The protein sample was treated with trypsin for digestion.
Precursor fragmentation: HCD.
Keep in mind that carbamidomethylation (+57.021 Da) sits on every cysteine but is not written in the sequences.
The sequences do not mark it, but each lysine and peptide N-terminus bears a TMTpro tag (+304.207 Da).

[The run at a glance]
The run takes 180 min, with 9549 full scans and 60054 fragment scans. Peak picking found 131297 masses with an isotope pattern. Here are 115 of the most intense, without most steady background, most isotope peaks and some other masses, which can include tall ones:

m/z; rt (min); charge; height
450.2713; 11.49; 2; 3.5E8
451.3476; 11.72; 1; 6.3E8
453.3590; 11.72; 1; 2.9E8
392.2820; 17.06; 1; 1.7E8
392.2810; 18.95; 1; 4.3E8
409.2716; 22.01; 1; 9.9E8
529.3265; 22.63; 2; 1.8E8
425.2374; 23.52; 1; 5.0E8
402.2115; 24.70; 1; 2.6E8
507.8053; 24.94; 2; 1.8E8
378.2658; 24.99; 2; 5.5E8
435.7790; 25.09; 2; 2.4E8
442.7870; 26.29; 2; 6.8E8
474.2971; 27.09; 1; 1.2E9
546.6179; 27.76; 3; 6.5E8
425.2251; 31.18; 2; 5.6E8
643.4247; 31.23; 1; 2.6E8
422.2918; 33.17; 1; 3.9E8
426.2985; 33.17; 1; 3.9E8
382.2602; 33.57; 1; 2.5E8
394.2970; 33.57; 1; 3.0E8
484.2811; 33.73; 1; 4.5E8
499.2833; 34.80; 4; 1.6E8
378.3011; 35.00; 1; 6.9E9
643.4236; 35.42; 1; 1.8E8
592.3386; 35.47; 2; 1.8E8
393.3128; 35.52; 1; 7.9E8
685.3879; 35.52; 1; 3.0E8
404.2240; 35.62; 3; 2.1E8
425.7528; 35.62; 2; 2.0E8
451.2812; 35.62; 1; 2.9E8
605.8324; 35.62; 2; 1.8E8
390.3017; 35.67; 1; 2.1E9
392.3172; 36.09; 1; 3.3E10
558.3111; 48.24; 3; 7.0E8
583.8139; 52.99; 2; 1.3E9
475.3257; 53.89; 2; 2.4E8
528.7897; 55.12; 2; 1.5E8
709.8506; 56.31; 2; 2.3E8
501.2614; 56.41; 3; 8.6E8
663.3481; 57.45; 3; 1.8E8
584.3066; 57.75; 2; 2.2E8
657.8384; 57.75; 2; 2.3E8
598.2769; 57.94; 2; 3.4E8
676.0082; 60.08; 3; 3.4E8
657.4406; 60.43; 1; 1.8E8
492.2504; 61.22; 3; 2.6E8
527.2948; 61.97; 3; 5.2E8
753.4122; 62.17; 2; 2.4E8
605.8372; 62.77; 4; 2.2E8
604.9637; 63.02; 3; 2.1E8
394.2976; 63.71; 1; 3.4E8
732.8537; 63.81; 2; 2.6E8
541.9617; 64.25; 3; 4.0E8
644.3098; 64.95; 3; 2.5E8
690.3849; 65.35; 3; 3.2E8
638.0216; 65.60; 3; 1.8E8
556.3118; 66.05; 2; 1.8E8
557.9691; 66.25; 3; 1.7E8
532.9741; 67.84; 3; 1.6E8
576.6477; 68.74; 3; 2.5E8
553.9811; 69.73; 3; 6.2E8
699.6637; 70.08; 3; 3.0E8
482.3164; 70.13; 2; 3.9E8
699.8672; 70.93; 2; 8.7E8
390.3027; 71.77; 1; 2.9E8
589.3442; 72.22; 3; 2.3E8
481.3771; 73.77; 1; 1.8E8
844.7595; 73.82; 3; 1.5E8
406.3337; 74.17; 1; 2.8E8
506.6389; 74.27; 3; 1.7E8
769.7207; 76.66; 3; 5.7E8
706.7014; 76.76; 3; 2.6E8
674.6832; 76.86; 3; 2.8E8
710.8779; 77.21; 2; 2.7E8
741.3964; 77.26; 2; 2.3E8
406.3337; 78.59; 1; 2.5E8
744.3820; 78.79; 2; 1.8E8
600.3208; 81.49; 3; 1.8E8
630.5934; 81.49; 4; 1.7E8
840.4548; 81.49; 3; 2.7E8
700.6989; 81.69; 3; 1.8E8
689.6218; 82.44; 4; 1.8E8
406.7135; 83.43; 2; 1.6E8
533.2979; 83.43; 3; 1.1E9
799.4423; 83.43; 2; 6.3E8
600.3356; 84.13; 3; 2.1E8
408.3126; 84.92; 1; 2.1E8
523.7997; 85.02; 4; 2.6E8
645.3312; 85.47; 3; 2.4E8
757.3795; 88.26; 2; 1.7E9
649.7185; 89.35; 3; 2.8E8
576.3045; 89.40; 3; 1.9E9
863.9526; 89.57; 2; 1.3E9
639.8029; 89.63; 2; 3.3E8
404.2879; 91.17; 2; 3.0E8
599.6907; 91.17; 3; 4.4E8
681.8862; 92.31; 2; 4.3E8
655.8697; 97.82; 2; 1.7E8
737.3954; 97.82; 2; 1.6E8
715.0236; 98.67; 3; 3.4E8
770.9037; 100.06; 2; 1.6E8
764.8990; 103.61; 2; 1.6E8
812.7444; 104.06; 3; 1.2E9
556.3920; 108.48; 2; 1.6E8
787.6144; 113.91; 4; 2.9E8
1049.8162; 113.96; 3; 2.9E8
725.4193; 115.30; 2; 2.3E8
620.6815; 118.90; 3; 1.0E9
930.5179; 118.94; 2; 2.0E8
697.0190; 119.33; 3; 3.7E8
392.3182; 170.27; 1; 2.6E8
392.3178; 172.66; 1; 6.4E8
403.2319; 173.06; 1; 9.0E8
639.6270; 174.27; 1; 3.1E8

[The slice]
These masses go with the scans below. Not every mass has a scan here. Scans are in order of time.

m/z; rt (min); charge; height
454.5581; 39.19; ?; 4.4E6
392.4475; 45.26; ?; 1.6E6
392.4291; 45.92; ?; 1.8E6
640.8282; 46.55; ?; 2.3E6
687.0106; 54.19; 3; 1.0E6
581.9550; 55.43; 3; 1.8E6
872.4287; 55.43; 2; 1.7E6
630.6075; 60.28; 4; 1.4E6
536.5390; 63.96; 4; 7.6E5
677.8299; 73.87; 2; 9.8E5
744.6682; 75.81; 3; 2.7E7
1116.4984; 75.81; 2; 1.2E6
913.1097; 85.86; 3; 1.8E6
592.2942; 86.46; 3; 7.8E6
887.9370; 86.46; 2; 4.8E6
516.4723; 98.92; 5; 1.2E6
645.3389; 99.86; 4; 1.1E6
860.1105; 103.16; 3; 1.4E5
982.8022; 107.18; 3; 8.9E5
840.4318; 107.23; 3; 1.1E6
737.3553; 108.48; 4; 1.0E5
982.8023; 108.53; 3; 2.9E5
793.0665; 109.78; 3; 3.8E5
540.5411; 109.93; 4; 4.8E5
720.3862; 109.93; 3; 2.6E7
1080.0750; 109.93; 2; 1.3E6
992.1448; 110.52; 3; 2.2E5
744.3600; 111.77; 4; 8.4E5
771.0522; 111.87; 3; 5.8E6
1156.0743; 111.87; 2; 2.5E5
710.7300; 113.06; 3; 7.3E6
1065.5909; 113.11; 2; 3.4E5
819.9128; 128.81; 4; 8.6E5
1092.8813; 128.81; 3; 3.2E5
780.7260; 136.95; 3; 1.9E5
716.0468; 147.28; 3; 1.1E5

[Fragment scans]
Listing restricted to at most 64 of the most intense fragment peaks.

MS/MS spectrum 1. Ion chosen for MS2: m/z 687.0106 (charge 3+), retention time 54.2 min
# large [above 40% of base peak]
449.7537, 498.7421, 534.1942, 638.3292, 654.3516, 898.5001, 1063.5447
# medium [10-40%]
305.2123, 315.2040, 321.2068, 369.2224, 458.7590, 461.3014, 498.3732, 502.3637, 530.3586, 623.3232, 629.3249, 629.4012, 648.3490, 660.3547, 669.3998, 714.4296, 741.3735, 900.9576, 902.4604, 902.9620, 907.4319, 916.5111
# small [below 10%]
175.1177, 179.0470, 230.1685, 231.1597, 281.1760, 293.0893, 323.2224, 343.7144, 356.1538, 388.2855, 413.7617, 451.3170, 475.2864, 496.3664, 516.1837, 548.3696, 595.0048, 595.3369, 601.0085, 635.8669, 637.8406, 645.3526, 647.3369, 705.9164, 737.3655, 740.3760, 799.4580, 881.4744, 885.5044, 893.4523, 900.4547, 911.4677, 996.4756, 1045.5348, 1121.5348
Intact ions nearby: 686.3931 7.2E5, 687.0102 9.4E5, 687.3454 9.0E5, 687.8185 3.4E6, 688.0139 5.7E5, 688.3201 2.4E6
Ions assigned:
179.0470 y1 +C
293.0893 y2 +N
534.1942 y5 +PGS
1063.5447 y7 +PK
231.1597 b1²⁺ +R
996.4756 b6
498.7421 b6²⁺
516.1837 y5-H2O
1045.5348 y7-H2O
629.4012 b3-H3PO4
315.2040 b3-H3PO4²⁺
343.7144 b4-H3PO4²⁺
898.5001 b6-H3PO4
449.7537 b6-H3PO4²⁺
714.4296 b8-H3PO4²⁺
654.3516 precursor-H3PO4³⁺
356.1538 internal-PGSN
502.3637 internal-PK-CO
530.3586 internal-PK
885.5044 internal-PKPGSN
305.2123 cleaved tag
Best hit: RVS(ph)GPDPKPGSNC [99%]

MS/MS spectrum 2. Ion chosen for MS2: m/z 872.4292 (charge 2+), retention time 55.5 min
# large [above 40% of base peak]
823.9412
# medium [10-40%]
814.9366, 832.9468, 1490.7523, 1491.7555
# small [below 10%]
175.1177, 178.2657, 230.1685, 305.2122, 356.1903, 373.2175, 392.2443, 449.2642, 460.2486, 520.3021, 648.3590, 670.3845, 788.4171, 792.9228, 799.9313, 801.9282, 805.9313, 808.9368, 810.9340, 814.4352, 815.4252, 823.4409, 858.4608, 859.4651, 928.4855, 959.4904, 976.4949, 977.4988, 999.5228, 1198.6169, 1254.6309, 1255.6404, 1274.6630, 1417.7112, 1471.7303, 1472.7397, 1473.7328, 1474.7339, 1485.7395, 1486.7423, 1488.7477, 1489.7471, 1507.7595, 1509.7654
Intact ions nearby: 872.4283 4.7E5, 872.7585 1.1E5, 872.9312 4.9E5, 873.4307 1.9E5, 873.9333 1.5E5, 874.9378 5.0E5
Ions assigned:
175.1177 y1 +R
373.2175 y3 +PT
460.2486 y4 +S
670.3845 y6 +PL
858.4608 y8 +ST
392.2443 b1 +S
449.2642 b2 +G
520.3021 b3 +A
648.3590 b4 +Q
356.1903 y3-NH3
1254.6309 y13-H3PO4
788.4171 b6-H3PO4
976.4949 b8-H3PO4
823.4409 precursor-H3PO4²⁺
305.2122 cleaved tag
Best hit: SGAQAS(ph)STPLSPTR [85%]

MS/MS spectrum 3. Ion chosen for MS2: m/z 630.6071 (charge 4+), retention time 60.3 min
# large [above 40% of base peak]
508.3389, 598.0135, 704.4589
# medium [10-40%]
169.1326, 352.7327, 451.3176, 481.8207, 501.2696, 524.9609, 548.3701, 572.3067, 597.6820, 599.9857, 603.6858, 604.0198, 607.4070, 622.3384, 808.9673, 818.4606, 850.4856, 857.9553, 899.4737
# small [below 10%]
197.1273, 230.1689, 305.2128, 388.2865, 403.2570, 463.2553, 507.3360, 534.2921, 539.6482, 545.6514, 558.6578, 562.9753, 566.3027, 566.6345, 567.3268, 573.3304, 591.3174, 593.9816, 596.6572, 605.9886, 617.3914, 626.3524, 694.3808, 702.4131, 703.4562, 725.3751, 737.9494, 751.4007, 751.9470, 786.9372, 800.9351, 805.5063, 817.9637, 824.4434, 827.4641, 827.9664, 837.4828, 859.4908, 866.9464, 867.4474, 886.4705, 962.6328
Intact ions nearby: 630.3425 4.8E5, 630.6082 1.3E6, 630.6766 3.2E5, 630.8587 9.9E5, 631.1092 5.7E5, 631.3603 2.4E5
Ions assigned:
451.3176 y1 +K
508.3389 y2 +G
607.4070 y3 +V
704.4589 y4 +P
352.7327 y4²⁺
805.5063 y5 +T
403.2570 y5²⁺
694.3808 b6²⁺
463.2553 b6³⁺
751.4007 b7²⁺ +N
501.2696 b7³⁺
800.9351 b8²⁺ +V
534.2921 b8³⁺
857.9553 b9²⁺ +N
572.3067 b9³⁺
605.9886 b10³⁺ +T
962.6328 b3-H3PO4
481.8207 b3-H3PO4²⁺
702.4131 b7-H3PO4²⁺
751.9470 b8-H3PO4²⁺
808.9673 b9-H3PO4²⁺
859.4908 b10-H3PO4²⁺
899.4737 b10-H2O²⁺
626.3524 precursor-NH3⁴⁺
169.1326 internal-PV-CO
197.1273 internal-PV
305.2128 cleaved tag
Best hit: KRS(ph)PTENVNTPVGK [98%]

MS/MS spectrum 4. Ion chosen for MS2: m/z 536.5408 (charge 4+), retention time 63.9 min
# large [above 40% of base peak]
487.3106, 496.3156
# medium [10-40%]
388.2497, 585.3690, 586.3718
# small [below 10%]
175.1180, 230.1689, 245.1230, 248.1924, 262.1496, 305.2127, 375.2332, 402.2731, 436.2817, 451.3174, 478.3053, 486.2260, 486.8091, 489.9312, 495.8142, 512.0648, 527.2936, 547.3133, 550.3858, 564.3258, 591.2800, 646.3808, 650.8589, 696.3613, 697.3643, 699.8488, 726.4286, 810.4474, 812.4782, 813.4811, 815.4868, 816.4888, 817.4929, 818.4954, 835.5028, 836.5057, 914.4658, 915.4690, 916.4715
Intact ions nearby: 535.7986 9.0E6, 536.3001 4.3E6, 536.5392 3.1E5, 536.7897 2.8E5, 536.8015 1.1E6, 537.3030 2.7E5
Ions assigned:
175.1180 y1 +R
402.2731 y4²⁺ +PVK
699.8488 y9²⁺
547.3133 b2 +NQ
646.3808 b3 +V
650.8589 y9-H3PO4²⁺
305.2127 cleaved tag
Best hit: NQVVPESDS(ph)PVKR [30%] / NQVVPES(ph)DSPVKR [5%]
Localization is not certain.

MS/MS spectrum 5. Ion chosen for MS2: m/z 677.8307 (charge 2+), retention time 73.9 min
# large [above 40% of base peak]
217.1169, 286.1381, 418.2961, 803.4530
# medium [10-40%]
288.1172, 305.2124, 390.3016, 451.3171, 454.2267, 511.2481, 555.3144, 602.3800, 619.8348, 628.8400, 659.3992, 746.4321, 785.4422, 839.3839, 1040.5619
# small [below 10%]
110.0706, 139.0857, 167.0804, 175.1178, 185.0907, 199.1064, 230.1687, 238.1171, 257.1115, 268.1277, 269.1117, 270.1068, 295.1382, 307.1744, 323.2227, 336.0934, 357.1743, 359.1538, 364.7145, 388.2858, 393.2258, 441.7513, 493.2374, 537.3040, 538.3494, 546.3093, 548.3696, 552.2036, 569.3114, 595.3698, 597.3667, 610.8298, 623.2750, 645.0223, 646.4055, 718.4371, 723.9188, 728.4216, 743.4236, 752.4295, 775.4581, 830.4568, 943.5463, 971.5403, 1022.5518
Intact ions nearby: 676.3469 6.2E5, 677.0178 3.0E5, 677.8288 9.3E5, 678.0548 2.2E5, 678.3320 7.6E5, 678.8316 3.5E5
Ions assigned:
217.1169 y2 +PT
552.2036 y5 +PAS(ph)
418.2961 b1 +L
602.3800 b3 +PS
659.3992 b4 +G
746.4321 b5 +S
803.4530 b6 +G
971.5403 b8 +PA
199.1064 y2-H2O
286.1381 y3-H3PO4
357.1743 y4-H3PO4
454.2267 y5-H3PO4
511.2481 y6-H3PO4
839.3839 y10-H3PO4
728.4216 b5-H2O
785.4422 b6-H2O
1040.5619 b9-H3PO4
390.3016 a1
718.4371 a5
775.4581 a6
943.5463 a8
628.8400 precursor-H3PO4²⁺
167.0804 internal-PS-H2O
185.0907 internal-PS
336.0934 internal-PAS(ph)
305.2124 cleaved tag
Best hit: LPSGSGPAS(ph)PT [99%]

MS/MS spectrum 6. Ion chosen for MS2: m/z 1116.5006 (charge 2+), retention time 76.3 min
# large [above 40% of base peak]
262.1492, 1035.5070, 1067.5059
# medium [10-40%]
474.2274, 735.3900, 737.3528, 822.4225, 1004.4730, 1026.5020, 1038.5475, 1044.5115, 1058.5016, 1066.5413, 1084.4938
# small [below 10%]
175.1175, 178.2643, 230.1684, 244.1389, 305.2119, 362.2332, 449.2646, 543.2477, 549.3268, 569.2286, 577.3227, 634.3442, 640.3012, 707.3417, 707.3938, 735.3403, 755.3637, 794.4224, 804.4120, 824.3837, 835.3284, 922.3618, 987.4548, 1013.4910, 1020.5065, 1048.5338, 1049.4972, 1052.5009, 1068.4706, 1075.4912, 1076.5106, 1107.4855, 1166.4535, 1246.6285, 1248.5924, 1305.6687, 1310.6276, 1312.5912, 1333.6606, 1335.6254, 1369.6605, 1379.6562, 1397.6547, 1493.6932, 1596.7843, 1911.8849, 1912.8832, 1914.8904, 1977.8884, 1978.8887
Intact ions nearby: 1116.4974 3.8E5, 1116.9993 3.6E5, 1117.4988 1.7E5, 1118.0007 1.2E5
Ions assigned:
175.1175 y1 +R
262.1492 y2 +S
474.2274 y4 +PD
835.3284 y7 +PPS(ph)
922.3618 y8 +S
1166.4535 y10 +PM(ox)
362.2332 b1 +G
449.2646 b2 +S
577.3227 b3 +Q
634.3442 b4 +G
735.3900 b5 +T
822.4225 b6 +S
1066.5413 b8 +PF
1310.6276 b10 +PM(ox)
1397.6547 b11 +S
244.1389 y2-H2O
543.2477 y5-H3PO4
640.3012 y6-H3PO4
737.3528 y7-H3PO4
824.3837 y8-H3PO4
1068.4706 y10-H3PO4
1312.5912 y12-H3PO4
804.4120 b6-H2O
1048.5338 b8-H2O
1246.6285 b10-CH4SO
1333.6606 b11-CH4SO
1379.6562 b11-H2O
549.3268 a3
707.3938 a5
794.4224 a6
1038.5475 a8
1369.6605 a11
1067.5059 precursor-H3PO4²⁺
1084.4938 precursor-CH4SO²⁺
1107.4855 precursor-H2O²⁺
305.2119 cleaved tag
Best hit: GSQGTSPFPM(ox)SPPS(ph)PDSR [99%]

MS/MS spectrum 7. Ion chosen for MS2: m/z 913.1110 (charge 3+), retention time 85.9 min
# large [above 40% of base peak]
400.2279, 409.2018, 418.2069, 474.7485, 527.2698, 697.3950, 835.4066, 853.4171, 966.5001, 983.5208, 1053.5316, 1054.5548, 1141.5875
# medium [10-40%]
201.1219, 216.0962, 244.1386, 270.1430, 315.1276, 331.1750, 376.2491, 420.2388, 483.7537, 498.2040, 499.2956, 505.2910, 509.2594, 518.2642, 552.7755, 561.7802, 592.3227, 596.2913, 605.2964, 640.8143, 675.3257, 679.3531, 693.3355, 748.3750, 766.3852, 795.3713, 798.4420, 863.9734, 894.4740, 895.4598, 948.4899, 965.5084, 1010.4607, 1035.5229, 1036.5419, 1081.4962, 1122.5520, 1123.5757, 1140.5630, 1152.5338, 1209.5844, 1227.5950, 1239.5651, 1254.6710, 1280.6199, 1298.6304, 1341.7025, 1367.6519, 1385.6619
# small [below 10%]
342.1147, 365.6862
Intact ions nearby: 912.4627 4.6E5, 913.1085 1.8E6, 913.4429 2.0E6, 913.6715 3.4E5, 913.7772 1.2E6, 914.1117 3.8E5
Ions assigned:
342.1147 y2 +S(ph)R
498.2040 y4 +GV
795.3713 y7 +PTV
1010.4607 y9 +NT
1081.4962 y10 +A
1152.5338 y11 +A
1239.5651 y12 +S
376.2491 b1 +A
505.2910 b2 +E
592.3227 b3 +S
679.3531 b4 +S
766.3852 b5 +S
853.4171 b6 +S
966.5001 b7 +I
1053.5316 b8 +S
1140.5630 b9 +S
1227.5950 b10 +S
1298.6304 b11 +A
1385.6619 b12 +S
244.1386 y2-H3PO4
400.2279 y4-H3PO4
499.2956 y5-H3PO4
697.3950 y7-H3PO4
798.4420 y8-H3PO4
983.5208 y10-H3PO4
1054.5548 y11-H3PO4
1141.5875 y12-H3PO4
1254.6710 y13-H3PO4
1341.7025 y14-H3PO4
748.3750 b5-H2O
835.4066 b6-H2O
948.4899 b7-H2O
1035.5229 b8-H2O
1122.5520 b9-H2O
1209.5844 b10-H2O
1280.6199 b11-H2O
1367.6519 b12-H2O
201.1219 internal-SI
216.0962 internal-NT
Best hit: AESSSSISSSASLSAANTPTVGVS(ph)R [99%]

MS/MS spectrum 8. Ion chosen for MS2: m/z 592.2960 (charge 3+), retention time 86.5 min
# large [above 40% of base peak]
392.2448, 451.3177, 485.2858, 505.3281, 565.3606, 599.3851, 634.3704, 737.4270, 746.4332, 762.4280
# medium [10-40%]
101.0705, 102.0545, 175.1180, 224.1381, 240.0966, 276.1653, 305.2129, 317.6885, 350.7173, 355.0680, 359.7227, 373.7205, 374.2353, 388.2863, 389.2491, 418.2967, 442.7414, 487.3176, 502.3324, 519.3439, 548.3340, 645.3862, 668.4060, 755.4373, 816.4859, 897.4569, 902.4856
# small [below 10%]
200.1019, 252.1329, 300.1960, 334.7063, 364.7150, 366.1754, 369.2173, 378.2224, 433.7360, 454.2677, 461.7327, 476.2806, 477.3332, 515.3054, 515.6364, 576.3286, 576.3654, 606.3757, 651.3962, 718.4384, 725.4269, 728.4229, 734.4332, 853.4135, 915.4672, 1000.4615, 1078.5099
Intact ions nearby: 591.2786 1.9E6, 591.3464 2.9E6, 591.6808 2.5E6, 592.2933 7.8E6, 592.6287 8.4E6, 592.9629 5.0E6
Ions assigned:
175.1180 y1 +R
276.1653 y2 +T
389.2491 y3 +L
502.3324 y4 +L
599.3851 y5 +P
300.1960 y5²⁺
853.4135 y7 +SS(ph)
392.2448 b1 +S
505.3281 b2 +L
634.3704 b3 +E
762.4280 b4 +Q
668.4060 y6-H3PO4
334.7063 y6-H3PO4²⁺
755.4373 y7-H3PO4
378.2224 y7-H3PO4²⁺
915.4672 y8-H3PO4
487.3176 b2-H2O
1078.5099 b7-H3PO4
477.3332 a2
606.3757 a3
734.4332 a4
101.0705 imm(Q)
102.0545 imm(E)
305.2129 cleaved tag
Best hit: SLEQCSS(ph)PLLTR [98%]

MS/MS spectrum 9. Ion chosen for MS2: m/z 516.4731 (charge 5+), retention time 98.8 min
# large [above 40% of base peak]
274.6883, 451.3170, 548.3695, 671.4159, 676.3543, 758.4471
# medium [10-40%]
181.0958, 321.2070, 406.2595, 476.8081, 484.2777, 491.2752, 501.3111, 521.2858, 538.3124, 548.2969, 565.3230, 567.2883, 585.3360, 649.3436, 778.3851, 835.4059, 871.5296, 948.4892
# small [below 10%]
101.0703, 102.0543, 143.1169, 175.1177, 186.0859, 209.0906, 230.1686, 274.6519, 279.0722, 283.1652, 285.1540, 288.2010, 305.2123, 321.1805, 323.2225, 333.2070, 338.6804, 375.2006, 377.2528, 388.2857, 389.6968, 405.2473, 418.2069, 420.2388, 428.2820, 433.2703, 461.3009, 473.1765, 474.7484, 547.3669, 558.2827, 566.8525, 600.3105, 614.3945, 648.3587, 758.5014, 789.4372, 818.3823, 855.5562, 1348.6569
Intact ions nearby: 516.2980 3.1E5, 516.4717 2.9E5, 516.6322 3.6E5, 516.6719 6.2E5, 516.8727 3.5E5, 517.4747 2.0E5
Ions assigned:
451.3170 y1 +K
548.3695 y2 +P
274.6883 y2²⁺
758.5014 y4 +PL
855.5562 y5 +P
428.2820 y5²⁺
476.8081 y6²⁺ +P
406.2595 b1 +T
521.2858 b2 +D
649.3436 b3 +Q
778.3851 b4 +E
835.4059 b5 +G
948.4892 b6 +L
1348.6569 b10
566.8525 y8-H3PO4²⁺
818.3823 b5-NH3
285.1540 internal-GLN
405.2473 internal-PPPL
473.1765 internal-PT(ph)PP
101.0703 imm(Q)
102.0543 imm(E)
305.2123 cleaved tag
Best hit: TDQEGLNASQPT(ph)PPPLPK [95%]

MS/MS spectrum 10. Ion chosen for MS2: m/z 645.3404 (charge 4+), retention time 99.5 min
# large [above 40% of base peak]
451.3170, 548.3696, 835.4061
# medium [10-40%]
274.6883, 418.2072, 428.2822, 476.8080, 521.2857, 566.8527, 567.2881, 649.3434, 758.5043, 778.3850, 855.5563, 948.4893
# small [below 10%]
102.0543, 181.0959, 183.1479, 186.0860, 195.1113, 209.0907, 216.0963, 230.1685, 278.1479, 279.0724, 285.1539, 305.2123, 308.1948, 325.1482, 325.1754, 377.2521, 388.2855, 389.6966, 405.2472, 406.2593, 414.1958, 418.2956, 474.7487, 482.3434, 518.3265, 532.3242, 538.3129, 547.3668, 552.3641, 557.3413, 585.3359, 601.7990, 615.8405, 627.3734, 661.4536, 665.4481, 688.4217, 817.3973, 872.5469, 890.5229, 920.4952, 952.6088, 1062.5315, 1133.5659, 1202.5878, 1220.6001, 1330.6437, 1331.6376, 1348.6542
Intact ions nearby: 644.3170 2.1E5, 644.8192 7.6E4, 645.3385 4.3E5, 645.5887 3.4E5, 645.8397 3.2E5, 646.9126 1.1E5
Same neutral mass as scan 9, at another charge. Recurring here: scan 9's b10, y1, y2, y2²⁺, y4, y5, y5²⁺ and y6²⁺.
Ions assigned:
451.3170 y1 +K
548.3696 y2 +P
274.6883 y2²⁺
661.4536 y3 +L
758.5043 y4 +P
855.5563 y5 +P
428.2822 y5²⁺
952.6088 y6 +P
476.8080 y6²⁺
615.8405 y8²⁺ +PT(ph)
406.2593 b1 +T
521.2857 b2 +D
649.3434 b3 +Q
778.3850 b4 +E
835.4061 b5 +G
948.4893 b6 +L
1062.5315 b7 +N
1133.5659 b8 +A
1220.6001 b9 +S
1348.6542 b10 +Q
518.3265 y7-H3PO4²⁺
566.8527 y8-H3PO4²⁺
817.3973 b5-H2O
1202.5878 b9-H2O
1330.6437 b10-H2O
1331.6376 b10-NH3
920.4952 a6
186.0860 internal-NA
195.1113 internal-PP
216.0963 internal-SQ
279.0724 internal-PT(ph)
285.1539 internal-GLN
308.1948 internal-PPL
405.2472 internal-PPPL
414.1958 internal-EGLN
102.0543 imm(E)
305.2123 cleaved tag
Best hit: TDQEGLNASQPT(ph)PPPLPK [99%]

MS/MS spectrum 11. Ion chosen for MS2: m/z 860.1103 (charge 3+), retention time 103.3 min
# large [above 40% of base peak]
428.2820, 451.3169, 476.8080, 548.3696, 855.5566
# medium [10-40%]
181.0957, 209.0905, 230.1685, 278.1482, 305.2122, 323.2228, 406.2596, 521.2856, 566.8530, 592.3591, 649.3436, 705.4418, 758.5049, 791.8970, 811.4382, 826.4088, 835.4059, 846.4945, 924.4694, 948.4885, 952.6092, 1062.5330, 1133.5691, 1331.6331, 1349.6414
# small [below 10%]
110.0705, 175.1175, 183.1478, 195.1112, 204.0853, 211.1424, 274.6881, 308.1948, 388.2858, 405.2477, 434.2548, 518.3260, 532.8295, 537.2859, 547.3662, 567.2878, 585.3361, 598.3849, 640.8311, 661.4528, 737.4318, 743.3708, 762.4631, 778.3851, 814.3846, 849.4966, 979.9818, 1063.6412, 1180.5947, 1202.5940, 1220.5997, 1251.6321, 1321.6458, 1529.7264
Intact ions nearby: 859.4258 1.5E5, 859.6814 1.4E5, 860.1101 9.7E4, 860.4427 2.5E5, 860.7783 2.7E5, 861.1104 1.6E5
The same neutral mass as scan 9, in a different charge state, but 5 min later. Recurring here: scan 9's b6, y1, y2, y2²⁺, y4, y5, y5²⁺ and y6²⁺.
Ions assigned:
451.3169 y1 +K
548.3696 y2 +P
274.6881 y2²⁺
661.4528 y3 +L
758.5049 y4 +P
855.5566 y5 +P
428.2820 y5²⁺
952.6092 y6 +P
476.8080 y6²⁺
406.2596 b1 +T
521.2856 b2 +D
649.3436 b3 +Q
778.3851 b4 +E
835.4059 b5 +G
948.4885 b6 +L
1062.5330 b7 +N
1133.5691 b8 +A
1220.5997 b9 +S
518.3260 y7-H3PO4²⁺
566.8530 y8-H3PO4²⁺
1202.5940 b9-H2O
1331.6331 b10-NH3
183.1478 internal-PL-CO
195.1112 internal-PP
211.1424 internal-PL
308.1948 internal-PPL
405.2477 internal-PPPL
305.2122 cleaved tag
Best hit: TDQEGLNASQPT(ph)PPPLPK [90%]

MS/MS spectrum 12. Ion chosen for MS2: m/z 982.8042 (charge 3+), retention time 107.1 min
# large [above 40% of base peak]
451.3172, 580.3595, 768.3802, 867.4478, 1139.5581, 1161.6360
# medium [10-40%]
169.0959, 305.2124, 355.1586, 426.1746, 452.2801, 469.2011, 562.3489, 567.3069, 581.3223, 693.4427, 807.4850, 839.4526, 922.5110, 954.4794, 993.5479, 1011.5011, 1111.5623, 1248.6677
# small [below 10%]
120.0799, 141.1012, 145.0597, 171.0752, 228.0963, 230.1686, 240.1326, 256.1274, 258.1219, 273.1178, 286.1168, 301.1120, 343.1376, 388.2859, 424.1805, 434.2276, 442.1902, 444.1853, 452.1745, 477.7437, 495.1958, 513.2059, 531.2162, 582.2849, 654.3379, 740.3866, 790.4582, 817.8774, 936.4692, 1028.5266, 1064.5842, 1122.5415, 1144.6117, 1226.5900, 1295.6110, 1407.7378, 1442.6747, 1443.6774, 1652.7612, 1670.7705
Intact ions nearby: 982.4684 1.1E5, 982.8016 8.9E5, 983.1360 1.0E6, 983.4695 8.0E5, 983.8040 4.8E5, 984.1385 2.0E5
Ions assigned:
451.3172 y1 +K
580.3595 y2 +E
693.4427 y3 +I
807.4850 y4 +N
922.5110 y5 +D
993.5479 y6 +A
1064.5842 y7 +A
1161.6360 y8 +P
581.3223 y8²⁺
1248.6677 y9 +S
452.2801 b1 +F
567.3069 b2 +D
654.3379 b3 +S
768.3802 b4 +N
867.4478 b5 +V
954.4794 b6 +S
1011.5011 b7 +G
1139.5581 b8 +Q
1226.5900 b9 +S
562.3489 y2-H2O
790.4582 y4-NH3
1144.6117 y8-NH3
936.4692 b6-H2O
1122.5415 b8-NH3
1295.6110 b10-H3PO4
1442.6747 b11-H3PO4
740.3866 a4
839.4526 a5
1111.5623 a8
141.1012 internal-PA-CO
145.0597 internal-SG
169.0959 internal-PA
240.1326 internal-PAA
256.1274 internal-SPA
273.1178 internal-SGQ
301.1120 internal-ADN
355.1586 internal-PAAD
469.2011 internal-PAADN
582.2849 internal-PAADNI
120.0799 imm(F)
305.2124 cleaved tag
1443.6774 b11-H3PO4+i
Best hit: FDSNVSGQSS(ph)FGTSPAADNIEK [70%] / FDSNVSGQSSFGT(ph)SPAADNIEK [15%] / FDSNVSGQSSFGTS(ph)PAADNIEK [10%]
Localization is not certain.

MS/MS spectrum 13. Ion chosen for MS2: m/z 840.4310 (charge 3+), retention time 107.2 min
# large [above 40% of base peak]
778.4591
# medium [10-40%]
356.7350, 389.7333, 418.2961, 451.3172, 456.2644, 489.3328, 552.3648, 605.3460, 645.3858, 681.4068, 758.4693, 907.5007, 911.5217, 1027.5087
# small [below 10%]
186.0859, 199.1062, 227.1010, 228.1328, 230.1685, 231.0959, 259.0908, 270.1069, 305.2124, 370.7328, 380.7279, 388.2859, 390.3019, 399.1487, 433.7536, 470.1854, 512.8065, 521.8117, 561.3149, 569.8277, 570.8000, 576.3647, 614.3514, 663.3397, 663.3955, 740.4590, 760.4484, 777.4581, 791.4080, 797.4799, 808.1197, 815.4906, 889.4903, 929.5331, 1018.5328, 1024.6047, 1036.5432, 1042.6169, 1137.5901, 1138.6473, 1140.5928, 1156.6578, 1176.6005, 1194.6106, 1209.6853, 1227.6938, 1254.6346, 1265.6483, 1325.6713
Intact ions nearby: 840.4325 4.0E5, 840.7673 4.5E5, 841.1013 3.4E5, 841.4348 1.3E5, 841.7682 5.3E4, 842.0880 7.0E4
Ions assigned:
451.3172 y1 +K
552.3648 y2 +T
681.4068 y3 +E
778.4591 y4 +P
389.7333 y4²⁺
907.5007 y5 +E
1036.5432 y6 +E
1137.5901 y7 +T
1194.6106 y8 +G
1265.6483 y9 +A
418.2961 b1 +L
489.3328 b2 +A
576.3647 b3 +S
1027.5087 b7
1140.5928 b8 +L
1254.6346 b9 +N
1325.6713 b10 +A
663.3955 y3-H2O
760.4484 y4-H2O
380.7279 y4-H2O²⁺
889.4903 y5-H2O
1018.5328 y6-H2O
1176.6005 y8-H2O
645.3858 b4-H3PO4
758.4693 b5-H3PO4
815.4906 b6-H3PO4
929.5331 b7-H3PO4
1042.6169 b8-H3PO4
1156.6578 b9-H3PO4
1227.6938 b10-H3PO4
390.3019 a1
186.0859 internal-NA
199.1062 internal-EP-CO
227.1010 internal-EP
228.1328 internal-NL
231.0959 internal-TE
259.0908 internal-EE
305.2124 cleaved tag
Best hit: LASS(ph)LGNLNAGTEEPETK [95%]

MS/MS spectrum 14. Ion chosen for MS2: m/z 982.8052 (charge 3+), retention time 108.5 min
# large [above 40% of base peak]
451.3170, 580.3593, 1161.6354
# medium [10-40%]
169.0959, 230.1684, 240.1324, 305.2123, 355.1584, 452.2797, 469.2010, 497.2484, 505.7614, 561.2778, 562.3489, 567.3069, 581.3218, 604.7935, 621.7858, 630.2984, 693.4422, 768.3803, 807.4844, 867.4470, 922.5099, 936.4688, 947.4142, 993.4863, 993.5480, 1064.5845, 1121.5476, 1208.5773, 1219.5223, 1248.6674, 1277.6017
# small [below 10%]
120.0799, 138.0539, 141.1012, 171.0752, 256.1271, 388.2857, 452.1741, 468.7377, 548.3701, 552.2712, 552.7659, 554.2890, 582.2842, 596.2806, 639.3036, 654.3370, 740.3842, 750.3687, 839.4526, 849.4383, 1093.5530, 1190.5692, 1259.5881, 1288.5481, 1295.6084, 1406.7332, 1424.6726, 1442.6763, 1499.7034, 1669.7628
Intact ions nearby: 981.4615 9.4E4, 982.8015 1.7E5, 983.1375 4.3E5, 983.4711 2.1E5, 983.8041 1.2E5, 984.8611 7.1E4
Ions assigned:
451.3170 y1 +K
580.3593 y2 +E
693.4422 y3 +I
807.4844 y4 +N
922.5099 y5 +D
993.5480 y6 +A
1064.5845 y7 +A
1161.6354 y8 +P
581.3218 y8²⁺
1248.6674 y9 +S
1406.7332 y11 +GT
452.2797 b1 +F
567.3069 b2 +D
654.3370 b3 +S
768.3803 b4 +N
867.4470 b5 +V
1219.5223 b8 +S(ph)GQ
562.3489 y2-H2O
750.3687 b4-H2O
849.4383 b5-H2O
936.4688 b6-H3PO4
993.4863 b7-H3PO4
1121.5476 b8-H3PO4
1208.5773 b9-H3PO4
1288.5481 b9-H2O
1295.6084 b10-H3PO4
1442.6763 b11-H3PO4
1499.7034 b12-H3PO4
740.3842 a4
839.4526 a5
141.1012 internal-PA-CO
169.0959 internal-PA
240.1324 internal-PAA
256.1271 internal-SPA
355.1584 internal-PAAD
469.2010 internal-PAADN
582.2842 internal-PAADNI
120.0799 imm(F)
305.2123 cleaved tag
Best hit: FDSNVS(ph)GQSSFGTSPAADNIEK [99%]

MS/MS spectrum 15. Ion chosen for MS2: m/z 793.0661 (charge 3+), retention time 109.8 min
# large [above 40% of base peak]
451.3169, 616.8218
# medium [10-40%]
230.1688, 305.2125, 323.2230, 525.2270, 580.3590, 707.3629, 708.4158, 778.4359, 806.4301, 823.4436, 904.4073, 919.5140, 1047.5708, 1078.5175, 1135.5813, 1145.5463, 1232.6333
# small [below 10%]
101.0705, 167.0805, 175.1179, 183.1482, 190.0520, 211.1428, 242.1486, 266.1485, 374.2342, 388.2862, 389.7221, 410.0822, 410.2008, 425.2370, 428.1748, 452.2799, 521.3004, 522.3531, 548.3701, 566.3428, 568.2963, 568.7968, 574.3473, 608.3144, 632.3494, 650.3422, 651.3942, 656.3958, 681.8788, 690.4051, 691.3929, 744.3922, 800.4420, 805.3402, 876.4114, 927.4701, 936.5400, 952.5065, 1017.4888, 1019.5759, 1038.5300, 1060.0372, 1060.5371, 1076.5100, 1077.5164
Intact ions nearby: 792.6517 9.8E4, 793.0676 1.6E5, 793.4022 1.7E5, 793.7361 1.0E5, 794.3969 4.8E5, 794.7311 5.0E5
Ions assigned:
451.3169 y1 +K
580.3590 y2 +E
708.4158 y3 +Q
823.4436 y4 +D
1038.5300 y6 +SQ
1135.5813 y7 +P
568.2963 y7²⁺
1232.6333 y8 +P
616.8218 y8²⁺
452.2799 b1 +F
805.3402 b4 +S(ph)EG
904.4073 b5 +V
1017.4888 b6 +L
1145.5463 b7 +Q
690.4051 y3-H2O
691.3929 y3-NH3
608.3144 y8-NH3²⁺
521.3004 b2-H3PO4
650.3422 b3-H3PO4
707.3629 b4-H3PO4
806.4301 b5-H3PO4
919.5140 b6-H3PO4
1047.5708 b7-H3PO4
876.4114 a5
242.1486 internal-LQ
410.2008 internal-QPPS
428.1748 internal-PSQD
525.2270 internal-PPSQD
101.0705 imm(Q)
305.2125 cleaved tag
568.7968 y7²⁺+i
Best hit: FS(ph)EGVLQPPSQDQEK [98%]

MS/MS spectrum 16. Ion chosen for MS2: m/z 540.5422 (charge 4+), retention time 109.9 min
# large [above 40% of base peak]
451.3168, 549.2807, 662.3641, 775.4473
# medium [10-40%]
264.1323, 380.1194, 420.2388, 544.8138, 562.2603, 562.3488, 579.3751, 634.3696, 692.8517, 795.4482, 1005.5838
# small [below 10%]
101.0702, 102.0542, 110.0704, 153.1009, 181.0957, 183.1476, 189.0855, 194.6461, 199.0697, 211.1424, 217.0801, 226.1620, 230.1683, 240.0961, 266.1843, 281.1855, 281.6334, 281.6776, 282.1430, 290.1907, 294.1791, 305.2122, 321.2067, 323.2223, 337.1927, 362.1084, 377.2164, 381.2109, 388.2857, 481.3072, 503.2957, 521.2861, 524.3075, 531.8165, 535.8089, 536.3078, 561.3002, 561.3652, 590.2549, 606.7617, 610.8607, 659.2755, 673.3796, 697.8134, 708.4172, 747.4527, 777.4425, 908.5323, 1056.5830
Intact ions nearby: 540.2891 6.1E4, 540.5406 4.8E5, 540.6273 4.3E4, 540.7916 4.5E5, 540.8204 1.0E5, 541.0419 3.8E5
Ions assigned:
451.3168 y1 +K
226.1620 y1²⁺
579.3751 y2 +Q
290.1907 y2²⁺
708.4172 y3 +E
795.4482 y4 +S
908.5323 y5 +I
1005.5838 y6 +P
503.2957 y6²⁺
692.8517 y9²⁺ +PTT(ph)
420.2388 b1 +D
549.2807 b2 +E
662.3641 b3 +I
775.4473 b4 +L
561.3652 y2-H2O
562.3488 y2-NH3
281.6776 y2-NH3²⁺
777.4425 y4-H2O
544.8138 y7-H3PO4²⁺
1056.5830 b7-H3PO4
521.2861 a2
634.3696 a3
747.4527 a4
183.1476 internal-LP-CO
189.0855 internal-SE-CO
199.0697 internal-SE-H2O
211.1424 internal-LP
217.0801 internal-SE
362.1084 internal-PTT(ph)-H2O
380.1194 internal-PTT(ph)
590.2549 internal-PTT(ph)PI
101.0702 imm(Q)
102.0542 imm(E)
305.2122 cleaved tag
Best hit: DEILPTT(ph)PISEQK [95%]

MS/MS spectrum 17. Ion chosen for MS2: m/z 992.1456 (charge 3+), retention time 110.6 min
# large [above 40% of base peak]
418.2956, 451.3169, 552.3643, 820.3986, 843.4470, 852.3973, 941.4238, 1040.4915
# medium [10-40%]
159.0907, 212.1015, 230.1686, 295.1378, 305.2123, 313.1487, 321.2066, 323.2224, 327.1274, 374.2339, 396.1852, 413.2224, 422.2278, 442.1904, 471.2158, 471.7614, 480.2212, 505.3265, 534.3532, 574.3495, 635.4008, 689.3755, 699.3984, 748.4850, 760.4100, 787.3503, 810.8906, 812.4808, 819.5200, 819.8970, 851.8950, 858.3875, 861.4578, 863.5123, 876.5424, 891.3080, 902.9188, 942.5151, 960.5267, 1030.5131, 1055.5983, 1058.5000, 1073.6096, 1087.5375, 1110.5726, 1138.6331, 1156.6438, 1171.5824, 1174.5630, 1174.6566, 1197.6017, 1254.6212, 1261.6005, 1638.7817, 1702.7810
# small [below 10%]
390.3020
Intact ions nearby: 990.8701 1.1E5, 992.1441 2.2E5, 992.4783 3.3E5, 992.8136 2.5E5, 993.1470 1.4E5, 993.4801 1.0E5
Ions assigned:
451.3169 y1 +K
552.3643 y2 +T
699.3984 y3 +M(ox)
812.4808 y4 +L
1087.5375 y6 +CD
1174.5630 y7 +S
1261.6005 y8 +S
1702.7810 y12
851.8950 y12²⁺
418.2956 b1 +L
505.3265 b2 +S
787.3503 b4 +S(ph)D
858.3875 b5 +A
1058.5000 b7 +TV
1171.5824 b8 +L
534.3532 y2-H2O
635.4008 y3-CH4SO
748.4850 y4-CH4SO
863.5123 y5-CH4SO
1110.5726 y7-CH4SO
1197.6017 y8-CH4SO
1638.7817 y12-CH4SO
819.8970 y12-CH4SO²⁺
574.3495 b3-H3PO4
689.3755 b4-H3PO4
760.4100 b5-H3PO4
861.4578 b6-H3PO4
941.4238 b6-H2O
960.5267 b7-H3PO4
1040.4915 b7-H2O
1073.6096 b8-H3PO4
1174.6566 b9-H3PO4
1254.6212 b9-H2O
390.3020 a1
1030.5131 a7
212.1015 internal-PN
295.1378 internal-TPN-H2O
313.1487 internal-TPN
442.1904 internal-PNTE
305.2123 cleaved tag
820.3986 y12-CH4SO²⁺+i
852.3973 y12²⁺+i
Best hit: LSS(ph)DATVLTPNTESSCDLM(ox)TK [95%]

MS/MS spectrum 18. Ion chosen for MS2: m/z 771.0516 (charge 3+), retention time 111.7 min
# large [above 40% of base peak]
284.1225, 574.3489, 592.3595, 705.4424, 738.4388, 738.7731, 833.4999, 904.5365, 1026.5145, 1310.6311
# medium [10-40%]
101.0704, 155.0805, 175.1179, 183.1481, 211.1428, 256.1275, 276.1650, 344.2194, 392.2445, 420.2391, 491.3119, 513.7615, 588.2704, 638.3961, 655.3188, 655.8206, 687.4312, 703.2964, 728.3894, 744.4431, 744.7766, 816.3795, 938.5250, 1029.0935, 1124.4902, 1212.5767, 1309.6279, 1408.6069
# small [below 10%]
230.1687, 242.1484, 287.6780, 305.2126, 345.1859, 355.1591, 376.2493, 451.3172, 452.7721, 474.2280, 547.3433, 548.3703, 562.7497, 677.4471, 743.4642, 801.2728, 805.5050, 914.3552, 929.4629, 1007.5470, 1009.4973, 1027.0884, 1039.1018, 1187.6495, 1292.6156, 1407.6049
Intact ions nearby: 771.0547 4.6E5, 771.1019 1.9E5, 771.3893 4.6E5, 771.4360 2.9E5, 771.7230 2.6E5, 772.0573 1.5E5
Ions assigned:
175.1179 y1 +R
276.1650 y2 +T
801.2728 y6
914.3552 y7 +L
1124.4902 y9 +PL
562.7497 y9²⁺
1407.6049 y12 +PGE
392.2445 b1 +S
491.3119 b2 +V
592.3595 b3 +T
705.4424 b4 +I
833.4999 b5 +Q
904.5365 b6 +A
1187.6495 b9 +PGE
345.1859 y3-H3PO4
474.2280 y4-H3PO4
588.2704 y5-H3PO4
703.2964 y6-H3PO4
816.3795 y7-H3PO4
929.4629 y8-H3PO4
1026.5145 y9-H3PO4
513.7615 y9-H3PO4²⁺
1212.5767 y11-H3PO4
1309.6279 y12-H3PO4
655.3188 y12-H3PO4²⁺
574.3489 b3-H2O
687.4312 b4-H2O
677.4471 a4
805.5050 a5
155.0805 internal-PG
183.1481 internal-PL-CO
211.1428 internal-PL
242.1484 internal-IQ
284.1225 internal-PGE
355.1591 internal-APGE
101.0704 imm(Q)
305.2126 cleaved tag
655.8206 y12-H3PO4²⁺+i
1310.6311 y12-H3PO4+i
1408.6069 y12+i
Best hit: SVTIQAPGEPLLDNES(ph)TR [95%]

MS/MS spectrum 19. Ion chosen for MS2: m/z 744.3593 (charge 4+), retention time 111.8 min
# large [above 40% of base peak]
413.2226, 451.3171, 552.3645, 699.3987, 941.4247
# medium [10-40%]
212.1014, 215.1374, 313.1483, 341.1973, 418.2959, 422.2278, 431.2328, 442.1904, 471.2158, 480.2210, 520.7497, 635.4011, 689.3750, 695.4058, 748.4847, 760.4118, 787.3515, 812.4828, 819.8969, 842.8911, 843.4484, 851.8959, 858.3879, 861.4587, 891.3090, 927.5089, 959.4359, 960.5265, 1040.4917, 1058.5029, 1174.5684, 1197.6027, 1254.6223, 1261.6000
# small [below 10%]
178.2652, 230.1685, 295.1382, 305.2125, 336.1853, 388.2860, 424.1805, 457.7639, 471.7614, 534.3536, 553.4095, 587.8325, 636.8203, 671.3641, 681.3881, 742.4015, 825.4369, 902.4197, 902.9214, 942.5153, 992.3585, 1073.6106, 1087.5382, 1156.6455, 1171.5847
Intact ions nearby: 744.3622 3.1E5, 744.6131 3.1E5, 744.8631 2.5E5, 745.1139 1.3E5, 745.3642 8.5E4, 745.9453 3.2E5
Same neutral mass as scan 17, in a different charge state. Recurring here: scan 17's y1, y2, y3, y4, y6, y7, y8 and y12²⁺.
Ions assigned:
451.3171 y1 +K
552.3645 y2 +T
699.3987 y3 +M(ox)
812.4828 y4 +L
927.5089 y5 +D
1087.5382 y6 +C
1174.5684 y7 +S
1261.6000 y8 +S
851.8959 y12²⁺
902.4197 y13²⁺ +T
418.2959 b1 +L
787.3515 b4 +SS(ph)D
858.3879 b5 +A
959.4359 b6 +T
1058.5029 b7 +V
1171.5847 b8 +L
534.3536 y2-H2O
635.4011 y3-CH4SO
681.3881 y3-H2O
341.1973 y3-H2O²⁺
748.4847 y4-CH4SO
1197.6027 y8-CH4SO
819.8969 y12-CH4SO²⁺
842.8911 y12-H2O²⁺
689.3750 b4-H3PO4
760.4118 b5-H3PO4
861.4587 b6-H3PO4
941.4247 b6-H2O
960.5265 b7-H3PO4
1040.4917 b7-H2O
1073.6106 b8-H3PO4
1254.6223 b9-H2O
212.1014 internal-PN
215.1374 internal-LT
295.1382 internal-TPN-H2O
313.1483 internal-TPN
442.1904 internal-PNTE
305.2125 cleaved tag
902.9214 y13²⁺+i
Best hit: LSS(ph)DATVLTPNTESSCDLM(ox)TK [50%] / LS(ph)SDATVLTPNTESSCDLM(ox)TK [50%]
Localization is not certain.

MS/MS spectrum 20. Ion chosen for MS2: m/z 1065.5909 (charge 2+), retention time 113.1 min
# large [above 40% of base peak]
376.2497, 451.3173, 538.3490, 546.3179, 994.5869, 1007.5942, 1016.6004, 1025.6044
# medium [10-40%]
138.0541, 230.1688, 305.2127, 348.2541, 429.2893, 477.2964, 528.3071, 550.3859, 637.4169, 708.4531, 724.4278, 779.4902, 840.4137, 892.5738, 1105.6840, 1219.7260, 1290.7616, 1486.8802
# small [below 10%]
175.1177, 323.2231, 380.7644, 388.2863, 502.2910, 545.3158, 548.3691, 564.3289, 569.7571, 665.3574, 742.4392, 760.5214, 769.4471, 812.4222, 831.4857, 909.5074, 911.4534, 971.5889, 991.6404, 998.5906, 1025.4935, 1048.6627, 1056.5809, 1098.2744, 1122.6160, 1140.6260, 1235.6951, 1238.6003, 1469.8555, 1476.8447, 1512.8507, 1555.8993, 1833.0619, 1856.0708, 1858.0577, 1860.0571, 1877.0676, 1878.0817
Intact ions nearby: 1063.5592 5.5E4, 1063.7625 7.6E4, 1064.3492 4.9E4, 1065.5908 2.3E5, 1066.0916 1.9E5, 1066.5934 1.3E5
Ions assigned:
451.3173 y1 +K
538.3490 y2 +S
637.4169 y3 +V
708.4531 y4 +A
779.4902 y5 +A
892.5738 y6 +L
991.6404 y7 +V
1048.6627 y8 +G
1105.6840 y9 +G
1219.7260 y10 +N
1290.7616 y11 +A
1486.8802 y13 +PV
376.2497 b1 +A
477.2964 b2 +T
840.4137 b5 +S(ph)PV
911.4534 b6 +A
1025.4935 b7 +N
1238.6003 b10 +GGV
1469.8555 y13-NH3
1555.8993 y14-H3PO4
546.3179 b3-H3PO4
742.4392 b5-H3PO4
1140.6260 b10-H3PO4
348.2541 a1
812.4222 a5
1016.6004 precursor-H3PO4²⁺
1056.5809 precursor-H2O²⁺
305.2127 cleaved tag
Best hit: ATS(ph)PVANGGVLAAVSK [98%]

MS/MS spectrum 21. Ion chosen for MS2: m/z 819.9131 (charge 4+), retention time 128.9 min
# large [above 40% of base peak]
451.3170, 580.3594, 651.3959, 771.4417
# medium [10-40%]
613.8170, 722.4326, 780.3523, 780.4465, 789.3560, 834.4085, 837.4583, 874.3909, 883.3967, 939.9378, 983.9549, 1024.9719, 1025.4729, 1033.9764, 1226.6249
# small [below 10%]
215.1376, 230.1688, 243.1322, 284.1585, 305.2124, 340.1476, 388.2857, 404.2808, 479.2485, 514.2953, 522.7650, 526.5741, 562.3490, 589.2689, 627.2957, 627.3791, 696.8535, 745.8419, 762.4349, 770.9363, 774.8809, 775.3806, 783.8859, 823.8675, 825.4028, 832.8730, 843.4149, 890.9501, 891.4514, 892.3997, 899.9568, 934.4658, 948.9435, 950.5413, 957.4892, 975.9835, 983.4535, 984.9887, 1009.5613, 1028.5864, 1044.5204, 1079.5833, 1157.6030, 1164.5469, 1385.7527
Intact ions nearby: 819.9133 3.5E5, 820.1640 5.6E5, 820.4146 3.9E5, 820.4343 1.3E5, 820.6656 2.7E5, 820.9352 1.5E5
Ions assigned:
451.3170 y1 +K
580.3594 y2 +E
651.3959 y3 +A
722.4326 y4 +A
837.4583 y5 +D
950.5413 y6 +L
1079.5833 y7 +E
404.2808 b1 +V
957.4892 b6
479.2485 b6²⁺
1044.5204 b7 +S
522.7650 b7²⁺
1157.6030 b8 +L
892.3997 b14²⁺
948.9435 b15²⁺ +L
562.3490 y2-H2O
1226.6249 b9-H3PO4
613.8170 b9-H3PO4²⁺
745.8419 b11-H2O²⁺
789.3560 b12-H2O²⁺
832.8730 b13-H2O²⁺
843.4149 b14-H3PO4²⁺
883.3967 b14-H2O²⁺
899.9568 b15-H3PO4²⁺
939.9378 b15-H2O²⁺
983.4535 b16-H2O²⁺
1033.9764 b17-H2O²⁺
215.1376 internal-TL
243.1322 internal-LE
305.2124 cleaved tag
983.9549 b16-H2O²⁺+i
Best hit: VVSHDDSLS(ph)PSSSTLSTLELDAAEK [99%]

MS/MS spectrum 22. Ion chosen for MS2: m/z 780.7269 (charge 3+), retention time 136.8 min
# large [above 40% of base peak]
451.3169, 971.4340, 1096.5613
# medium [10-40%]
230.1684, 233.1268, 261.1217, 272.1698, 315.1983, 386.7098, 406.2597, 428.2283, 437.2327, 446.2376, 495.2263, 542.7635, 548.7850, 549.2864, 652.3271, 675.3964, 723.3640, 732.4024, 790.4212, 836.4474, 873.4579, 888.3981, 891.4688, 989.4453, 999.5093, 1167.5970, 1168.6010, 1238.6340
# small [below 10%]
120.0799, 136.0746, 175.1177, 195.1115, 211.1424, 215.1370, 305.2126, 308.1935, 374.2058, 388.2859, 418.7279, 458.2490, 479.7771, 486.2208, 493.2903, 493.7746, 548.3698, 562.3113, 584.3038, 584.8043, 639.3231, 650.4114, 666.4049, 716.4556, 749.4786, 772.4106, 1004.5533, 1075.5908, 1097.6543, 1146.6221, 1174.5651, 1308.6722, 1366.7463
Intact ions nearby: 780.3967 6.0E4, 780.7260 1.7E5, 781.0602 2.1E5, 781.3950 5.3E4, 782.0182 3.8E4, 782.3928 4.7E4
Ions assigned:
175.1177 y1 +R
272.1698 y2 +P
458.2490 y3 +W
652.3271 y5 +GH
723.3640 y6 +A
836.4474 y7 +L
418.7279 y7²⁺
999.5093 y8 +Y
1096.5613 y9 +P
548.7850 y9²⁺
1167.5970 y10 +A
584.3038 y10²⁺
1238.6340 y11 +A
406.2597 b1 +T
493.2903 b2 +S
888.3981 b5 +S(ph)LD
989.4453 b6 +T
562.3113 b3-H3PO4
675.3964 b4-H3PO4
790.4212 b5-H3PO4
891.4688 b6-H3PO4
971.4340 b6-H2O
1004.5533 b7-H3PO4
1075.5908 b8-H3PO4
1146.6221 b9-H3PO4
215.1370 internal-TL
233.1268 internal-PY-CO
261.1217 internal-PY
374.2058 internal-PYL
639.3231 internal-PYLAGH
136.0746 imm(Y)
305.2126 cleaved tag
549.2864 y9²⁺+i
584.8043 y10²⁺+i
1168.6010 y10+i
Best hit: TSS(ph)LDTLAAPYLAGHWPR [90%] / TS(ph)SLDTLAAPYLAGHWPR [5%]
Localization is not certain.

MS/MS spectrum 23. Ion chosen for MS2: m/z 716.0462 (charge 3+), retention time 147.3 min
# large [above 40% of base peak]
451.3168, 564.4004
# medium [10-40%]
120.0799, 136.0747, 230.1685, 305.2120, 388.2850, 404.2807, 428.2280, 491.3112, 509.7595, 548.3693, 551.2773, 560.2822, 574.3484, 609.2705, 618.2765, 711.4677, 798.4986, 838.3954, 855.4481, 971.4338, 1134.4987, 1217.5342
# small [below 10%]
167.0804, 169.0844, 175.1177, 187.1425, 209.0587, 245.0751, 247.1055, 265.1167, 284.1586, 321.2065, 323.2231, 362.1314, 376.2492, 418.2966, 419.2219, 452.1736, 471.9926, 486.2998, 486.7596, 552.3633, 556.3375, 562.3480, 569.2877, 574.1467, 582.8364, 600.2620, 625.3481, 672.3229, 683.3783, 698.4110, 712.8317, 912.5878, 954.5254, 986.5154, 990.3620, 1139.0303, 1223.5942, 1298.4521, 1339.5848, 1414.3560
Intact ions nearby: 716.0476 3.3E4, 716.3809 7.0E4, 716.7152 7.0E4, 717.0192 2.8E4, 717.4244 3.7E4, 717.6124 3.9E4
Ions assigned:
451.3168 y1 +K
564.4004 y2 +L
711.4677 y3 +F
798.4986 y4 +S
404.2807 b1 +V
491.3112 b2 +S
672.3229 b3 +T(ph)
971.4338 b6 +PSD
1134.4987 b7 +Y
574.3484 b3-H3PO4
838.3954 b5-H2O
1217.5342 b8-H2O
247.1055 internal-YT-H2O
265.1167 internal-YT
120.0799 imm(F)
136.0747 imm(Y)
305.2120 cleaved tag
Best hit: VST(ph)PSDYTLSFLK [98%]

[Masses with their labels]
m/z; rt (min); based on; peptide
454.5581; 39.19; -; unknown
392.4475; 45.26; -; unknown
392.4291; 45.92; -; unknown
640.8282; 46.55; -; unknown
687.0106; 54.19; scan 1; RVS(ph)GPDPKPGSNC
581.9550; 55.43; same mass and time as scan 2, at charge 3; SGAQAS(ph)STPLSPTR
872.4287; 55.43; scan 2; SGAQAS(ph)STPLSPTR
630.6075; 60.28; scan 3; KRS(ph)PTENVNTPVGK
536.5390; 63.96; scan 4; NQVVPESDS(ph)PVKR (only a guess)
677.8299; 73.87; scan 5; LPSGSGPAS(ph)PT
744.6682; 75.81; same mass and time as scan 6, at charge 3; GSQGTSPFPM(ox)SPPS(ph)PDSR
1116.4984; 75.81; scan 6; GSQGTSPFPM(ox)SPPS(ph)PDSR
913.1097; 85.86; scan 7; AESSSSISSSASLSAANTPTVGVS(ph)R
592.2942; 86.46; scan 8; SLEQCSS(ph)PLLTR
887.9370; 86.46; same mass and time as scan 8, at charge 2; SLEQCSS(ph)PLLTR
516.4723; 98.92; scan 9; TDQEGLNASQPT(ph)PPPLPK
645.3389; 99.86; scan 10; TDQEGLNASQPT(ph)PPPLPK
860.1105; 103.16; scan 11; TDQEGLNASQPT(ph)PPPLPK
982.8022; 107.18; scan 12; FDSNVSGQSS(ph)FGTSPAADNIEK (site uncertain)
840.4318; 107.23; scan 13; LASS(ph)LGNLNAGTEEPETK
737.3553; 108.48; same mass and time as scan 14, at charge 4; FDSNVS(ph)GQSSFGTSPAADNIEK
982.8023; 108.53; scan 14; FDSNVS(ph)GQSSFGTSPAADNIEK
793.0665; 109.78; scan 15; FS(ph)EGVLQPPSQDQEK
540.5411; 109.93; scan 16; DEILPTT(ph)PISEQK
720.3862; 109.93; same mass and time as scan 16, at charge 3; DEILPTT(ph)PISEQK
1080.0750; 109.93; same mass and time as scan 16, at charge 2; DEILPTT(ph)PISEQK
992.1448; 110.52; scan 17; LSS(ph)DATVLTPNTESSCDLM(ox)TK
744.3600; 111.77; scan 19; LSS(ph)DATVLTPNTESSCDLM(ox)TK (site uncertain)
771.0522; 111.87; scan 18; SVTIQAPGEPLLDNES(ph)TR
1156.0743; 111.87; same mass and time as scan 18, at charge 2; SVTIQAPGEPLLDNES(ph)TR
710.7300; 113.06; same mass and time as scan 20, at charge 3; ATS(ph)PVANGGVLAAVSK
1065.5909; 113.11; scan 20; ATS(ph)PVANGGVLAAVSK
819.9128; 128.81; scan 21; VVSHDDSLS(ph)PSSSTLSTLELDAAEK
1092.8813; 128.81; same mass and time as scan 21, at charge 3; VVSHDDSLS(ph)PSSSTLSTLELDAAEK
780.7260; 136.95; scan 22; TSS(ph)LDTLAAPYLAGHWPR (site uncertain)
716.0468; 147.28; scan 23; VST(ph)PSDYTLSFLK